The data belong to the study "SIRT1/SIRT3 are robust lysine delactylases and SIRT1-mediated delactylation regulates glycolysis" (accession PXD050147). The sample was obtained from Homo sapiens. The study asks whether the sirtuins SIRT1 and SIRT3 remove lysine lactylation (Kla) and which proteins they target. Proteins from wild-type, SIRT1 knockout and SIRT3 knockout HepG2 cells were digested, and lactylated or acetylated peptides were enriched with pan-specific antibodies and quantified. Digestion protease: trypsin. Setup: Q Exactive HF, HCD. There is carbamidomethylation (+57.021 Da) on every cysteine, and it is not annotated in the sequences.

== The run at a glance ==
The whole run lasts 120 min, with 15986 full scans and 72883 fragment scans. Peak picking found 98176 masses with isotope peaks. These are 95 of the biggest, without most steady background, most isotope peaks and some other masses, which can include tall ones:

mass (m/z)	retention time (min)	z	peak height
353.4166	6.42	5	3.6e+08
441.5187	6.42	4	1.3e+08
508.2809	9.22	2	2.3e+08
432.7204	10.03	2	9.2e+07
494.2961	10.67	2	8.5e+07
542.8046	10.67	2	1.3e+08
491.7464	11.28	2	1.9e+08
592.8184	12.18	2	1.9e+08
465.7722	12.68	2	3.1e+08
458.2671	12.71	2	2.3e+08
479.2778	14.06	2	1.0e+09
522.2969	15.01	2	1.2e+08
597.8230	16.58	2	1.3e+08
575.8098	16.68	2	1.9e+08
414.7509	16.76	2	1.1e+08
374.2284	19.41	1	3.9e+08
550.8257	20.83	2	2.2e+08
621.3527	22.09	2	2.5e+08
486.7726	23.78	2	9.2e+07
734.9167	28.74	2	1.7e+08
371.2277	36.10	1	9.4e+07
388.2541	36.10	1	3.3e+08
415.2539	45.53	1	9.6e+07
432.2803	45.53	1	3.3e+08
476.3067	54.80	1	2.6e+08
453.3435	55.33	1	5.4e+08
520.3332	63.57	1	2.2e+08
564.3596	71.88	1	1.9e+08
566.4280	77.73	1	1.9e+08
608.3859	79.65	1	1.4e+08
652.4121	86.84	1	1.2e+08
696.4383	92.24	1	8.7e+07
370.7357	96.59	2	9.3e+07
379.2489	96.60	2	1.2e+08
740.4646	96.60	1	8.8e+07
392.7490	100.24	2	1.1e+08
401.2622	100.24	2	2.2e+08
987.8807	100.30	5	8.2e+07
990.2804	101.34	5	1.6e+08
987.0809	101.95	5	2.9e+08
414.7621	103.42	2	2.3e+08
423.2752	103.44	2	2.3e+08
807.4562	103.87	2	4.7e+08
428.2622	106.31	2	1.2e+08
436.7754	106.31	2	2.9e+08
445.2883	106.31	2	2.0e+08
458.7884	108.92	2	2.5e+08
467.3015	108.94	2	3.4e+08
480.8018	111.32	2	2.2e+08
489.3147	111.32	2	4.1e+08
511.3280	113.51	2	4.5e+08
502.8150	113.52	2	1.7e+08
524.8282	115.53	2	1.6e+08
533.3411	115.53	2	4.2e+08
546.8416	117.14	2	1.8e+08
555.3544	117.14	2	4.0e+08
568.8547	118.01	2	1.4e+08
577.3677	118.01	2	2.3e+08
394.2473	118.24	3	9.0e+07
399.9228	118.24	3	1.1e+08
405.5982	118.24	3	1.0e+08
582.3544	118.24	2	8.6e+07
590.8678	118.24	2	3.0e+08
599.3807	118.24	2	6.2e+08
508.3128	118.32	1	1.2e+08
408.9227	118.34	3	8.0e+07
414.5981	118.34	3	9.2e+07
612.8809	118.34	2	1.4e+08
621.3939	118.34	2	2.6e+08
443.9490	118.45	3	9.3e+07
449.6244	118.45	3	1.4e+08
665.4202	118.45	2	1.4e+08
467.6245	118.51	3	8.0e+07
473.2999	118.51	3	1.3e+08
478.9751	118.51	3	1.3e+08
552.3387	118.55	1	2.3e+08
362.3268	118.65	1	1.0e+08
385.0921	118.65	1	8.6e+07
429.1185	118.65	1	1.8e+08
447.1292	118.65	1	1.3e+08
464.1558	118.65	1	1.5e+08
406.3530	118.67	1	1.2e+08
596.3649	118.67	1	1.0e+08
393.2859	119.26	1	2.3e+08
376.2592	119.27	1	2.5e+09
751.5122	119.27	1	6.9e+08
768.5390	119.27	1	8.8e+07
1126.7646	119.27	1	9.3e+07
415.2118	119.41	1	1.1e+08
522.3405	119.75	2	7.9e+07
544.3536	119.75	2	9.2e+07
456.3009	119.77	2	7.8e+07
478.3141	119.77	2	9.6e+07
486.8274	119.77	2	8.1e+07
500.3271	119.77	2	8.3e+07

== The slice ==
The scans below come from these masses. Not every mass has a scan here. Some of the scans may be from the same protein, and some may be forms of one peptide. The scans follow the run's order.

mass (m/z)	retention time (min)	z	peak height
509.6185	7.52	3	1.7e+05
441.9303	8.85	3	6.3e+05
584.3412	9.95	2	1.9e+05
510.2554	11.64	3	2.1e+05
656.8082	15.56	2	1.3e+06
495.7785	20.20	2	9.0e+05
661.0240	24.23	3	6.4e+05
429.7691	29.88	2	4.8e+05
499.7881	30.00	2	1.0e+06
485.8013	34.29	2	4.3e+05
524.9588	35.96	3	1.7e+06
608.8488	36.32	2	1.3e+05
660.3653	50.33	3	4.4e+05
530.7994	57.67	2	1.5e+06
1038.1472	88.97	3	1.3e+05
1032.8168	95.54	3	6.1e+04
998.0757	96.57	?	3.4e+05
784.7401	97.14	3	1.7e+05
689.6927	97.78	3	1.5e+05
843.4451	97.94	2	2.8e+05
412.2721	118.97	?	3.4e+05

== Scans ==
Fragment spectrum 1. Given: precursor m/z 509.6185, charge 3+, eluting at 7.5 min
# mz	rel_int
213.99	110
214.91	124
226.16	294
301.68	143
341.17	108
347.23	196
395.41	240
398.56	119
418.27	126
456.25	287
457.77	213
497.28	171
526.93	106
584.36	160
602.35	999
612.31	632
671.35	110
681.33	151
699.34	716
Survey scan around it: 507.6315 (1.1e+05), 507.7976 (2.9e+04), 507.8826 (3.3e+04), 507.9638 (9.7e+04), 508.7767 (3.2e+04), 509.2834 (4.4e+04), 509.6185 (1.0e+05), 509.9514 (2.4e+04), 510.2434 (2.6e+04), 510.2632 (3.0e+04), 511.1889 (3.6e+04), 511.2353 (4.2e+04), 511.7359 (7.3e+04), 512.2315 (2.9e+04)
Peak labels:
m/z 347.23: y2 +K[Lactyl]K
m/z 418.27: y3 +A
m/z 602.35: y5 +PS
m/z 301.68: y5 2+
m/z 457.77: y8 2+ +SPK
m/z 497.28: b5
m/z 612.31: b6 +D
m/z 699.34: b7 +S
m/z 681.33: b7-H2O
m/z 341.17: b7-H2O 2+
m/z 671.35: a7
m/z 226.16: PK internal
m/z 456.25: PSAK[Lactyl] internal
Putative peptide: RPATADSPKPSAK[Lactyl]K at M+1
Reliability: low
Source protein: Protein ENL (MLLT1, Q03111), if the peptide is right

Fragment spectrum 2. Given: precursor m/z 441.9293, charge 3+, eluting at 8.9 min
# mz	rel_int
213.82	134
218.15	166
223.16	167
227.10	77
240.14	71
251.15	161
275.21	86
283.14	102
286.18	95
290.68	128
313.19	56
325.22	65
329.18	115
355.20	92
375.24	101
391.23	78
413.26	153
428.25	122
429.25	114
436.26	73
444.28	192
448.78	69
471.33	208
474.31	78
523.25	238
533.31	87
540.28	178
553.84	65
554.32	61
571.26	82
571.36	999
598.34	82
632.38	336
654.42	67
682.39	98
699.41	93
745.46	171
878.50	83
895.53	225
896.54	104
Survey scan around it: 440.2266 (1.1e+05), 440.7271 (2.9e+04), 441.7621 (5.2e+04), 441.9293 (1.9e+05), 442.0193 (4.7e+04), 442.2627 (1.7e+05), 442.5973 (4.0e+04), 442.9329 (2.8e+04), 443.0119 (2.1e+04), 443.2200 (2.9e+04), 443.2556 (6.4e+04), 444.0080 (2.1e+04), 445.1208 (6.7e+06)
Peak labels:
m/z 375.24: y2 +K[Lactyl]R
m/z 474.31: y3 +V
m/z 571.36: y4 +P
m/z 286.18: y4 2+
m/z 699.41: y5 +Q
m/z 895.53: y7 +PV
m/z 598.34: y10 2+ +DGK
m/z 429.25: b4
m/z 313.19: b6 2+ +PV
m/z 554.32: y4-NH3
m/z 682.39: y5-NH3
m/z 391.23: y6-NH3 2+
m/z 878.50: y7-NH3
m/z 227.10: b2-NH3
m/z 283.14: b3-H2O
m/z 436.26: parent-NH3 3+
m/z 325.22: KPV internal
Putative peptide: KDGKPVQPVK[Lactyl]R
Reliability: moderate
Source protein: Zinc finger matrin-type protein 2 (ZMAT2, Q96NC0), if the peptide is right

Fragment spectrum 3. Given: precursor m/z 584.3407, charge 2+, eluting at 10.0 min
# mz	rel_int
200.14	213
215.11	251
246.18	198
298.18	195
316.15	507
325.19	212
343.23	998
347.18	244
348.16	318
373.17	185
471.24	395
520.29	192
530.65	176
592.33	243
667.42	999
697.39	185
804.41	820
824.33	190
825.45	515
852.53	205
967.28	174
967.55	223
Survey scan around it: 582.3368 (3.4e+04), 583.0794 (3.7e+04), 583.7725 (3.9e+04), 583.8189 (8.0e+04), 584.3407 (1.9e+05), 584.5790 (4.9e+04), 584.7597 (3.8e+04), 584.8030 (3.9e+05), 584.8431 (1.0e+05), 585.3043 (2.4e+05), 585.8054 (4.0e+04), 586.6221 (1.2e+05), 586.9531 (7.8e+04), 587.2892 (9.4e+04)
Peak labels:
m/z 246.18: y2 +VK
m/z 343.23: y3 +P
m/z 667.42: y6 +PVQ
m/z 852.53: y8 +GK
m/z 967.55: y9 +D
m/z 316.15: b2 +K[Lactyl]D
m/z 373.17: b3 +G
m/z 697.39: b6 +KPV
m/z 825.45: b7 +Q
m/z 325.19: PVQ internal
Putative peptide: K[Lactyl]DGKPVQPVK
Reliability: moderate
Source protein: Zinc finger matrin-type protein 2 (ZMAT2, Q96NC0), if the peptide is right

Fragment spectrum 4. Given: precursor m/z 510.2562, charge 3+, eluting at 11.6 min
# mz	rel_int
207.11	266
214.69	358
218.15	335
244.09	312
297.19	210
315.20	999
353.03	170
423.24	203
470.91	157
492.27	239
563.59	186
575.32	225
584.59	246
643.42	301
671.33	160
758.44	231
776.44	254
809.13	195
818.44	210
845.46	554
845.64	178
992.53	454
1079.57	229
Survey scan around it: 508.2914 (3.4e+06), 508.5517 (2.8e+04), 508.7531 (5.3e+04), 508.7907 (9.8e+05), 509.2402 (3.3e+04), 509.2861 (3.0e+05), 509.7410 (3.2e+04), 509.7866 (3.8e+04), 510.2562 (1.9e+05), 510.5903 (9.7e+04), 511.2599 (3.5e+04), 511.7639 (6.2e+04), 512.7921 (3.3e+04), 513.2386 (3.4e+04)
Peak labels:
m/z 218.15: y2 +AK
m/z 315.20: y3 +P
m/z 643.42: y5 +K[Lactyl]K
m/z 758.44: y6 +D
m/z 845.46: y7 +S
m/z 423.24: y7 2+
m/z 992.53: y8 +F
m/z 1079.57: y9 +S
m/z 297.19: y3-H2O
Putative peptide: TSSSSSFSDK[Lactyl]KPAK
Reliability: low
Competing matches: TSSSSSFSDKK[Lactyl]PAK - very low
Positional isomers that this scan does not fully resolve.
Source protein: Protein ENL (MLLT1, Q03111), if the peptide is right

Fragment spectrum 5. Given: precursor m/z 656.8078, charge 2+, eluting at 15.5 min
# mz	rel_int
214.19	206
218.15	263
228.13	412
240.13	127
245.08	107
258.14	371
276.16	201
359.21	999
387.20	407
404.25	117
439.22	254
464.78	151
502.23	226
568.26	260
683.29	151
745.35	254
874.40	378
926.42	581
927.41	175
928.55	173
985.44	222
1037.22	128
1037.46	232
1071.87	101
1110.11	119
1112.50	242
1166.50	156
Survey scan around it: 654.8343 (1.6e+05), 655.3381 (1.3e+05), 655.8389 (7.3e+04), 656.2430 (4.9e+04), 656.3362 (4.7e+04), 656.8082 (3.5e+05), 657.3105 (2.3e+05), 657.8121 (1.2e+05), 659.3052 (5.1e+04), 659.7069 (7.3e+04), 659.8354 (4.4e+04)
Peak labels:
m/z 276.16: y2 +EK
m/z 439.22: y3 +Y
m/z 568.26: y4 +E
m/z 683.29: y5 +D
m/z 926.42: y7 +DK
m/z 1112.50: y8 +W
m/z 387.20: b2 +K[Lactyl]W
m/z 502.23: b3 +D
m/z 745.35: b5 +KD
m/z 874.40: b6 +E
m/z 1037.46: b7 +Y
m/z 1166.50: b8 +E
m/z 258.14: y2-H2O
m/z 359.21: a2
m/z 245.08: DE internal
Putative peptide: K[Lactyl]WDKDEYEK
Reliability: moderate
Source protein: Zinc finger matrin-type protein 2 (ZMAT2, Q96NC0), if the peptide is right

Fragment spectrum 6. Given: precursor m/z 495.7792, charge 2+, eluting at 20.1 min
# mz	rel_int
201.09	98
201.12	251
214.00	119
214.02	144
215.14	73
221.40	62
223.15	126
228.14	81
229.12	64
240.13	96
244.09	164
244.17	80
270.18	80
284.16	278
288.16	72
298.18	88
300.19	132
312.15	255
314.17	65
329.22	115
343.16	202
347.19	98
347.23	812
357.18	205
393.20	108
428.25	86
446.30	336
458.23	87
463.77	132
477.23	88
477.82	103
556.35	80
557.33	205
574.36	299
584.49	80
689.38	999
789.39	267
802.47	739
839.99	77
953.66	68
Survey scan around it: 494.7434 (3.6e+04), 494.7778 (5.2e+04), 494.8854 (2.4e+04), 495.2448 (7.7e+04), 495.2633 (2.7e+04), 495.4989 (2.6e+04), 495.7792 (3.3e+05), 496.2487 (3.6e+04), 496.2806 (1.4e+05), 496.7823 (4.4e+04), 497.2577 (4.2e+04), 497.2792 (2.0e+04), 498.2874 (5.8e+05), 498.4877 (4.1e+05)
Peak labels:
m/z 347.23: y2 +K[Lactyl]K
m/z 446.30: y3 +V
m/z 574.36: y4 +Q
m/z 689.38: y5 +D
m/z 802.47: y6 +L
m/z 329.22: y2-H2O
m/z 557.33: y4-NH3
m/z 284.16: b3-H2O
m/z 201.12: LD-CO internal
m/z 215.14: TL internal
m/z 228.14: QV internal
m/z 229.12: LD internal
m/z 244.09: DQ internal
m/z 300.19: VK[Lactyl] internal
m/z 343.16: DQV internal
m/z 357.18: LDQ internal
m/z 428.25: QVK[Lactyl] internal
Putative peptide: STLDQVK[Lactyl]K
Reliability: low
Competing matches: STLDQVKK[Lactyl] - very low
Positional isomers that this scan does not fully resolve.
Source protein: Zinc finger matrin-type protein 2 (ZMAT2, Q96NC0), if the peptide is right

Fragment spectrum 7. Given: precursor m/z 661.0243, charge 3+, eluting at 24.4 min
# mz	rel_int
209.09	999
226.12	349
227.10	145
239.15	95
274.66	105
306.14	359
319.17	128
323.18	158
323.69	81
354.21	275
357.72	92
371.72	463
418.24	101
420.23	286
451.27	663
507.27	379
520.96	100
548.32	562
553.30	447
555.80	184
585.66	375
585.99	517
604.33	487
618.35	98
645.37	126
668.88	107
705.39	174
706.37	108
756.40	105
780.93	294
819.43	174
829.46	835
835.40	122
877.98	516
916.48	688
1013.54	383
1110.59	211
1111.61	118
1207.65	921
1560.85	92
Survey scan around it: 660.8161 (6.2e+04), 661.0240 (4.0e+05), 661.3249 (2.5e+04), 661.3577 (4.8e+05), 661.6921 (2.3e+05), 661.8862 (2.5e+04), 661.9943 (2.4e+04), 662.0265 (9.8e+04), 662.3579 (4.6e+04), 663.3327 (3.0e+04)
Peak labels:
m/z 319.17: y3 +SGR
m/z 418.24: y4 +V
m/z 618.35: y5 +K[Lactyl]
m/z 705.39: y6 +S
m/z 819.43: y7 +N
m/z 916.48: y8 +P
m/z 1013.54: y9 +P
m/z 507.27: y9 2+
m/z 1110.59: y10 +P
m/z 555.80: y10 2+
m/z 1207.65: y11 +P
m/z 604.33: y11 2+
m/z 1560.85: y14 +PQK
m/z 780.93: y14 2+
m/z 829.46: y15 2+ +P
m/z 553.30: y15 3+
m/z 877.98: y16 2+ +P
m/z 585.66: y16 3+
m/z 227.10: b2 +EP
m/z 209.09: b2-H2O
m/z 306.14: b3-H2O
m/z 756.40: b7-H2O
m/z 226.12: PQ internal
m/z 354.21: PQK internal
m/z 451.27: PPQK internal
m/z 548.32: PPPQK internal
m/z 645.37: PPPPQK internal
m/z 585.99: y16 3+ 13C
Putative peptide: EPPPPQKPPPPNSK[Lactyl]VSGR
Reliability: low
Source protein: Protein ENL (MLLT1, Q03111), if the peptide is right

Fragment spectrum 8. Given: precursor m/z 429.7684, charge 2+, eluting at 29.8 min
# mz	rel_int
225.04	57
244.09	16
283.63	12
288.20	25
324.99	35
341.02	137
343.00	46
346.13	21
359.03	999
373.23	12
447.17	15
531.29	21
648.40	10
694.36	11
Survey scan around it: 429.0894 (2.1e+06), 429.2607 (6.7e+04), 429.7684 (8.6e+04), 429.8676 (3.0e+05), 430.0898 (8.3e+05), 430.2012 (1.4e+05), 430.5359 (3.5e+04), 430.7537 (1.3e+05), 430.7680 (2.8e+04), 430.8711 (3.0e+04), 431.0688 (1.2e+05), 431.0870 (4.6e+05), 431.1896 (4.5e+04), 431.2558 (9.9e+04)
Peak labels:
m/z 648.40: y5
m/z 373.23: y6 2+ +P
Putative peptide: LPTSLK[Lactyl]K
Reliability: very low
Competing matches: LPTSLKK[Lactyl] - very low
Positional isomers that this scan does not fully resolve.
Source protein: Tyrosine-protein kinase BAZ1B (BAZ1B, Q9UIG0) (or a close relative), if the peptide is right

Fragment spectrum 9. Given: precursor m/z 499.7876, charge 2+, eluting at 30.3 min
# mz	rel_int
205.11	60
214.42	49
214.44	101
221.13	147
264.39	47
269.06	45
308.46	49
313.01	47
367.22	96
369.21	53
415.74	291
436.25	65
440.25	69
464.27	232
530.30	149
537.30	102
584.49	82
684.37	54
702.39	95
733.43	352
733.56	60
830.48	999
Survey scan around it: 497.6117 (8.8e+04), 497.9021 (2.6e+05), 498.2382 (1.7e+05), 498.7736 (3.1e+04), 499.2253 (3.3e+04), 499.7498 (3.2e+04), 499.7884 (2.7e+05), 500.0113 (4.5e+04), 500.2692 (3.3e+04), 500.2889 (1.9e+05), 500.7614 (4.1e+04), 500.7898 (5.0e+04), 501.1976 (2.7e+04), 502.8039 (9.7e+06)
Peak labels:
m/z 436.25: y4
m/z 733.43: y6 +PK[Lactyl]
m/z 367.22: y6 2+
m/z 830.48: y7 +P
m/z 415.74: y7 2+
m/z 464.27: y8 2+ +P
m/z 440.25: PK[Lactyl]AA internal
m/z 537.30: PPK[Lactyl]AA internal
m/z 684.37: PPK[Lactyl]AAF internal
Putative peptide: APPPK[Lactyl]AAFK
Reliability: high
Source protein: Protein ENL (MLLT1, Q03111)

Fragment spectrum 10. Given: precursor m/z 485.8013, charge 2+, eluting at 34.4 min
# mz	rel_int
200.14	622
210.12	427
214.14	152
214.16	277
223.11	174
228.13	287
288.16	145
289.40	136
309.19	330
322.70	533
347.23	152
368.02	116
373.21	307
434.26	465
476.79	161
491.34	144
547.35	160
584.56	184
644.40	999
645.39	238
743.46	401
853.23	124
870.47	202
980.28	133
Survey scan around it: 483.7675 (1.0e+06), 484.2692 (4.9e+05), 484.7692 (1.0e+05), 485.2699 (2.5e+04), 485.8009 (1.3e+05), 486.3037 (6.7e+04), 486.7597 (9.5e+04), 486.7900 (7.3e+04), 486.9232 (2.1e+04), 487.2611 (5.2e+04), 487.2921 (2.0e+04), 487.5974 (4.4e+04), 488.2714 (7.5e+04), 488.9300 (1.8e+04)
Peak labels:
m/z 347.23: y2 +K[Lactyl]K
m/z 434.26: y3 +S
m/z 547.35: y4 +I
m/z 644.40: y5 +P
m/z 322.70: y5 2+
m/z 743.46: y6 +V
m/z 228.13: b2 +QV
m/z 210.12: b2-H2O
m/z 309.19: b3-H2O
m/z 200.14: a2
m/z 476.79: parent-H2O 2+
m/z 288.16: SK[Lactyl] internal
Putative peptide: QVVPISK[Lactyl]K
Reliability: moderate
Competing matches: QVVPISKK[Lactyl] - very low
Positional isomers that this scan does not fully resolve.
Source protein: Ribosomal RNA processing protein 36 homolog (RRP36, Q96EU6)

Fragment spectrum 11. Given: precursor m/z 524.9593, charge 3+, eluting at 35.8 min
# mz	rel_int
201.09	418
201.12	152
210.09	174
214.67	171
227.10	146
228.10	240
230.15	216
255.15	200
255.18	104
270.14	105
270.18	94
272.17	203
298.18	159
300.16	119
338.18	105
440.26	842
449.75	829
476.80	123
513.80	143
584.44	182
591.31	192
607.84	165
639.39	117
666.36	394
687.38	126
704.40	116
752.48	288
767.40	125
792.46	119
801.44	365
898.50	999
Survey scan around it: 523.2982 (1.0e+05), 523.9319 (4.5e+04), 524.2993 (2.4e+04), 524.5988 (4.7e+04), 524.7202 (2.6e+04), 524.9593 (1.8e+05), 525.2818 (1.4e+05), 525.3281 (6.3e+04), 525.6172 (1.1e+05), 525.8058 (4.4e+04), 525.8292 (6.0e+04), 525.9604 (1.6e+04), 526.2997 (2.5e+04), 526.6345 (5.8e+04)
Peak labels:
m/z 591.31: y4
m/z 704.40: y5 +L
m/z 801.44: y6 +P
m/z 898.50: y7 +P
m/z 449.75: y7 2+
m/z 513.80: y8 2+ +K
m/z 607.84: y10 2+ +ST
m/z 338.18: b7 2+
m/z 228.10: b3-H2O
m/z 201.12: SI internal
m/z 230.15: TK internal
Putative peptide: GTSISTKPPLTK[Lactyl]DR
Reliability: very low
Source protein: Replication factor C subunit 4 (RFC4, P35249), if the peptide is right

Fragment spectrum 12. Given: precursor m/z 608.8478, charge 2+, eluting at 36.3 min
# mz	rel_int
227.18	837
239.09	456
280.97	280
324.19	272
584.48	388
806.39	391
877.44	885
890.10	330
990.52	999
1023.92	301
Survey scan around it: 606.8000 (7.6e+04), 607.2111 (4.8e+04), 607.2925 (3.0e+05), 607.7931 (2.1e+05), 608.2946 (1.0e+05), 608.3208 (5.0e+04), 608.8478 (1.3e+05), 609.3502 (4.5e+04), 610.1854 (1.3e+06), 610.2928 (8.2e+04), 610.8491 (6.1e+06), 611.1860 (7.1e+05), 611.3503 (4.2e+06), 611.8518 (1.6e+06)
Peak labels:
m/z 806.39: y6
m/z 877.44: y7 +A
m/z 990.52: y8 +I
m/z 227.18: b2 +II
Putative peptide: IIIAK[Lactyl]ENSTR
Reliability: low
Source protein: Rho GTPase-activating protein 21 (ARHGAP21, Q5T5U3), if the peptide is right

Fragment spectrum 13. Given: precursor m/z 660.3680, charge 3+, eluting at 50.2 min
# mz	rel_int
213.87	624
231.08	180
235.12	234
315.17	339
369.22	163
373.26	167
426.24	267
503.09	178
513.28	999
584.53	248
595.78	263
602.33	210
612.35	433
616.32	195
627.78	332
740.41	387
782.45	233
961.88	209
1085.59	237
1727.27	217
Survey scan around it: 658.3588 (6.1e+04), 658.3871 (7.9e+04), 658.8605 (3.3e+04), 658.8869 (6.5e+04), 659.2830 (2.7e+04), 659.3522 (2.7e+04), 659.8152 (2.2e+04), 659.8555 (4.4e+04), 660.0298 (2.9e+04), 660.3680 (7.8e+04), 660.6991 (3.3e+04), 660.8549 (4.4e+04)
Peak labels:
m/z 369.22: y3 +PPR
m/z 426.24: y4 +G
m/z 513.28: y5 +S
m/z 612.35: y6 +V
m/z 740.41: y8 +GA
m/z 315.17: GAVS internal
Putative peptide: KPALDK[Lactyl]GLGTGQGAVSGPPR at M+1
Reliability: very low
Competing matches: K[Lactyl]PALDKGLGTGQGAVSGPPR at M+1 - very low
Positional isomers that this scan does not fully resolve.
Source protein: Menin (MEN1, O00255), if the peptide is right

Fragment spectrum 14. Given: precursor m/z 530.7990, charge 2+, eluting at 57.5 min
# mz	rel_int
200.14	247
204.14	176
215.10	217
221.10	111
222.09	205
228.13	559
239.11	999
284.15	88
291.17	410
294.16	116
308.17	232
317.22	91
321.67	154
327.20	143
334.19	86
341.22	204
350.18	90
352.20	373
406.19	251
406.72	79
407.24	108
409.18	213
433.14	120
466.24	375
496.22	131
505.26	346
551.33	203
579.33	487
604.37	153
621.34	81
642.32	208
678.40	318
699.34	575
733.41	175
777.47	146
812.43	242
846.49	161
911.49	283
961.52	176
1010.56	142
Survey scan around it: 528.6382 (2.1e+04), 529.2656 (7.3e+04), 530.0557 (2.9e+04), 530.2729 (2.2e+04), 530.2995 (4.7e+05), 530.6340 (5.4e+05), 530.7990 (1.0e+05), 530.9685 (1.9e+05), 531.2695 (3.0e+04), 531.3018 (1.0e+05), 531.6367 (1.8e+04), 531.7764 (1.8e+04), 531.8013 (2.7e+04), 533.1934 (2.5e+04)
Peak labels:
m/z 204.14: y2 +GK
m/z 317.22: y3 +L
m/z 604.37: y5 +SK[Lactyl]
m/z 733.41: y6 +E
m/z 846.49: y7 +L
m/z 961.52: y8 +D
m/z 215.10: b2 +VD
Putative peptide: VDLESK[Lactyl]LGK
Reliability: low
Source protein: Zinc finger matrin-type protein 2 (ZMAT2, Q96NC0), if the peptide is right

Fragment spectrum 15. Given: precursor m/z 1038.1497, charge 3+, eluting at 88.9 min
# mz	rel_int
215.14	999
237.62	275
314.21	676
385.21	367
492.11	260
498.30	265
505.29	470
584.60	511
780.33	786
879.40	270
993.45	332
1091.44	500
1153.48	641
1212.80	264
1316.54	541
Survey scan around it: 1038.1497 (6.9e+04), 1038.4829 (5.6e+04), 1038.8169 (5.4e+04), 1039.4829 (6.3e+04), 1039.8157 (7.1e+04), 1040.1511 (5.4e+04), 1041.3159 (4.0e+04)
Peak labels:
m/z 505.29: y4
m/z 780.33: y6 +CD
m/z 879.40: y7 +V
m/z 993.45: y8 +N
m/z 1153.48: y9 +C
m/z 1316.54: y10 +Y
m/z 1091.44: y18 2+
m/z 215.14: b2 +TI
m/z 314.21: b3 +V
Putative peptide: TIVITK[Lactyl]TTPQSEM[Oxidation]GGYYCNVCDCVVK at M+1
Reliability: low
Source protein: Zinc finger matrin-type protein 2 (ZMAT2, Q96NC0), if the peptide is right

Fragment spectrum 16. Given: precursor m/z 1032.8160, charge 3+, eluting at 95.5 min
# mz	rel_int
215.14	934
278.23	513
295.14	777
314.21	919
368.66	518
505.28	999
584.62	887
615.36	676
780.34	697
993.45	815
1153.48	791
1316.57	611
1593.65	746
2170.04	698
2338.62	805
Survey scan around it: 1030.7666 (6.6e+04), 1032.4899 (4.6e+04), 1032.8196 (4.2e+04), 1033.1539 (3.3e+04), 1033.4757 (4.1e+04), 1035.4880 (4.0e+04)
Peak labels:
m/z 505.28: y4
m/z 780.34: y6 +CD
m/z 993.45: y8 +NV
m/z 1153.48: y9 +C
m/z 1316.57: y10 +Y
m/z 1593.65: y13 +GGY
m/z 215.14: b2 +TI
m/z 314.21: b3 +V
Putative peptide: TIVITK[Lactyl]TTPQSEMGGYYCNVCDCVVK at M+1
Reliability: low
Source protein: Zinc finger matrin-type protein 2 (ZMAT2, Q96NC0), if the peptide is right

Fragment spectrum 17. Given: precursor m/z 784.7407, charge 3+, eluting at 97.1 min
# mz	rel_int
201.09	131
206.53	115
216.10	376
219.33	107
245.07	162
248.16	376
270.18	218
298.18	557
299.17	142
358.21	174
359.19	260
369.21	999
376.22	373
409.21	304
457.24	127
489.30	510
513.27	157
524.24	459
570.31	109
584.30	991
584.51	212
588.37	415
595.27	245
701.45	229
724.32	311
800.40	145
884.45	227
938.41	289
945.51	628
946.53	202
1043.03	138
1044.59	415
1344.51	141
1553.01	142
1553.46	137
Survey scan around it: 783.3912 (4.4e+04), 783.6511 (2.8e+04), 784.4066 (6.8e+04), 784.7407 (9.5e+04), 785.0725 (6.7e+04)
Peak labels:
m/z 248.16: y2 +TK
m/z 376.22: y3 +Q
m/z 489.30: y4 +L
m/z 588.37: y5 +V
m/z 701.45: y6 +L
m/z 945.51: y8 +DE
m/z 1044.59: y9 +V
m/z 884.45: y16 2+
m/z 216.10: b2 +SQ
m/z 513.27: b4 +PK[Lactyl]
m/z 584.30: b5 +A
m/z 358.21: y3-H2O
m/z 359.19: y3-NH3
m/z 201.09: AE internal
m/z 245.07: DE internal
m/z 270.18: PK[Lactyl]-CO internal
m/z 298.18: PK[Lactyl] internal
m/z 369.21: PK[Lactyl]A internal
m/z 409.21: PPVD internal
m/z 524.24: PPVDD internal
m/z 595.27: PPVDDA internal
Putative peptide: SQPK[Lactyl]APPVDDAEVDELVLQTK at M+1
Reliability: high
Source protein: Tyrosine-protein kinase BAZ1B (BAZ1B, Q9UIG0)

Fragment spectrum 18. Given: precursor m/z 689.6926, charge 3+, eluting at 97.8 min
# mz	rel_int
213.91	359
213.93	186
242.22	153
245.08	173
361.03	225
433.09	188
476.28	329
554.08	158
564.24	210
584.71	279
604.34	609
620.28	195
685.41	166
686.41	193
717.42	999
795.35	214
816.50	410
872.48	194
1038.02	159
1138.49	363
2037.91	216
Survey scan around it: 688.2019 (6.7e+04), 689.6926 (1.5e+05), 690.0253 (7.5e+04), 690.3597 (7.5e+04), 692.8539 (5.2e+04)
Peak labels:
m/z 476.28: y3 +TK[Lactyl]R
m/z 604.34: y4 +Q
m/z 717.42: y5 +L
m/z 816.50: y6 +V
m/z 795.35: b8
m/z 1138.49: b11 +VDE
m/z 245.08: DE internal
Putative peptide: APPVDDAEVDELVLQTK[Lactyl]R
Reliability: low
Source protein: Tyrosine-protein kinase BAZ1B (BAZ1B, Q9UIG0), if the peptide is right

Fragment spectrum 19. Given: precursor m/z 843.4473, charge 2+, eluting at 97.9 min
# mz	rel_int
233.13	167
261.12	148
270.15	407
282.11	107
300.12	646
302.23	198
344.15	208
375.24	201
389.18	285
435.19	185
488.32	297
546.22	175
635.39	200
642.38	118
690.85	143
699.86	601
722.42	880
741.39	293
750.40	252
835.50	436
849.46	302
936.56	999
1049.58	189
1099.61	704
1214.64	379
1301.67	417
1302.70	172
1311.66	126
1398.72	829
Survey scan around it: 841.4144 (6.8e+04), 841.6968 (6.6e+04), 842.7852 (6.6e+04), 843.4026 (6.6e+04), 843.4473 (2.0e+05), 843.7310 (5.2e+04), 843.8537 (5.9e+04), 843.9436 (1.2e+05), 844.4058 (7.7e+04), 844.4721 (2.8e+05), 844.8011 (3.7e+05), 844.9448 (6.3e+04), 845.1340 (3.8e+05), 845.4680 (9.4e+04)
Peak labels:
m/z 375.24: y2 +K[Lactyl]R
m/z 488.32: y3 +L
m/z 635.39: y4 +F
m/z 722.42: y5 +S
m/z 835.50: y6 +L
m/z 936.56: y7 +T
m/z 1099.61: y8 +Y
m/z 1214.64: y9 +D
m/z 1301.67: y10 +S
m/z 1398.72: y11 +P
m/z 699.86: y11 2+
m/z 750.40: y12 2+ +T
m/z 1311.66: b12
m/z 690.85: y11-H2O 2+
m/z 741.39: y12-H2O 2+
m/z 270.15: b3-H2O
m/z 300.12: PSD internal
Putative peptide: VSTPSDYTLSFLK[Lactyl]R
Reliability: moderate
Source protein: Menin (MEN1, O00255), if the peptide is right

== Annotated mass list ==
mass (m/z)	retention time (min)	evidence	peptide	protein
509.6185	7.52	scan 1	RPATADSPKPSAK[Lactyl]K at M+1 (only a guess)	MLLT1, if the peptide is right
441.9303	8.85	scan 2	KDGKPVQPVK[Lactyl]R (uncertain)	ZMAT2, if the peptide is right
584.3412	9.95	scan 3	K[Lactyl]DGKPVQPVK (uncertain)	ZMAT2, if the peptide is right
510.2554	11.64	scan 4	TSSSSSFSDK[Lactyl]KPAK (only a guess)	MLLT1, if the peptide is right
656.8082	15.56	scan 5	K[Lactyl]WDKDEYEK (uncertain)	ZMAT2, if the peptide is right
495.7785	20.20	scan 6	STLDQVK[Lactyl]K (uncertain)	ZMAT2, if the peptide is right
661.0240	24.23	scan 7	EPPPPQKPPPPNSK[Lactyl]VSGR (uncertain)	MLLT1, if the peptide is right
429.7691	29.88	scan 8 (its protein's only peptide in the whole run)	LPTSLK[Lactyl]K (only a guess)	BAZ1B (or a close relative), if the peptide is right (rests on one peptide)
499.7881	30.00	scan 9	APPPK[Lactyl]AAFK	MLLT1
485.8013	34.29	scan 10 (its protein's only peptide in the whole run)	QVVPISK[Lactyl]K (site uncertain)	RRP36 (rests on one peptide)
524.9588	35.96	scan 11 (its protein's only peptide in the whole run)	GTSISTKPPLTK[Lactyl]DR (only a guess)	RFC4, if the peptide is right (rests on one peptide)
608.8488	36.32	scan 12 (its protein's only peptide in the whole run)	IIIAK[Lactyl]ENSTR (only a guess)	ARHGAP21, if the peptide is right (rests on one peptide)
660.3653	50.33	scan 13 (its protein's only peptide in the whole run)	KPALDK[Lactyl]GLGTGQGAVSGPPR at M+1 (only a guess)	MEN1, if the peptide is right (rests on one peptide)
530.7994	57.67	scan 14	VDLESK[Lactyl]LGK (only a guess)	ZMAT2, if the peptide is right
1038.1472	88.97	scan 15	TIVITK[Lactyl]TTPQSEM[Oxidation]GGYYCNVCDCVVK at M+1 (only a guess)	ZMAT2, if the peptide is right
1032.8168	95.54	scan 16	TIVITK[Lactyl]TTPQSEMGGYYCNVCDCVVK at M+1 (only a guess)	ZMAT2, if the peptide is right
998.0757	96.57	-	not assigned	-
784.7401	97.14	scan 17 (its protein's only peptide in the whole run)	SQPK[Lactyl]APPVDDAEVDELVLQTK at M+1	BAZ1B (rests on one peptide)
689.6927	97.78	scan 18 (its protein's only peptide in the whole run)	APPVDDAEVDELVLQTK[Lactyl]R (only a guess)	BAZ1B, if the peptide is right (rests on one peptide)
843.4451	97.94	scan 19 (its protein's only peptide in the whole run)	VSTPSDYTLSFLK[Lactyl]R (uncertain)	MEN1, if the peptide is right (rests on one peptide)
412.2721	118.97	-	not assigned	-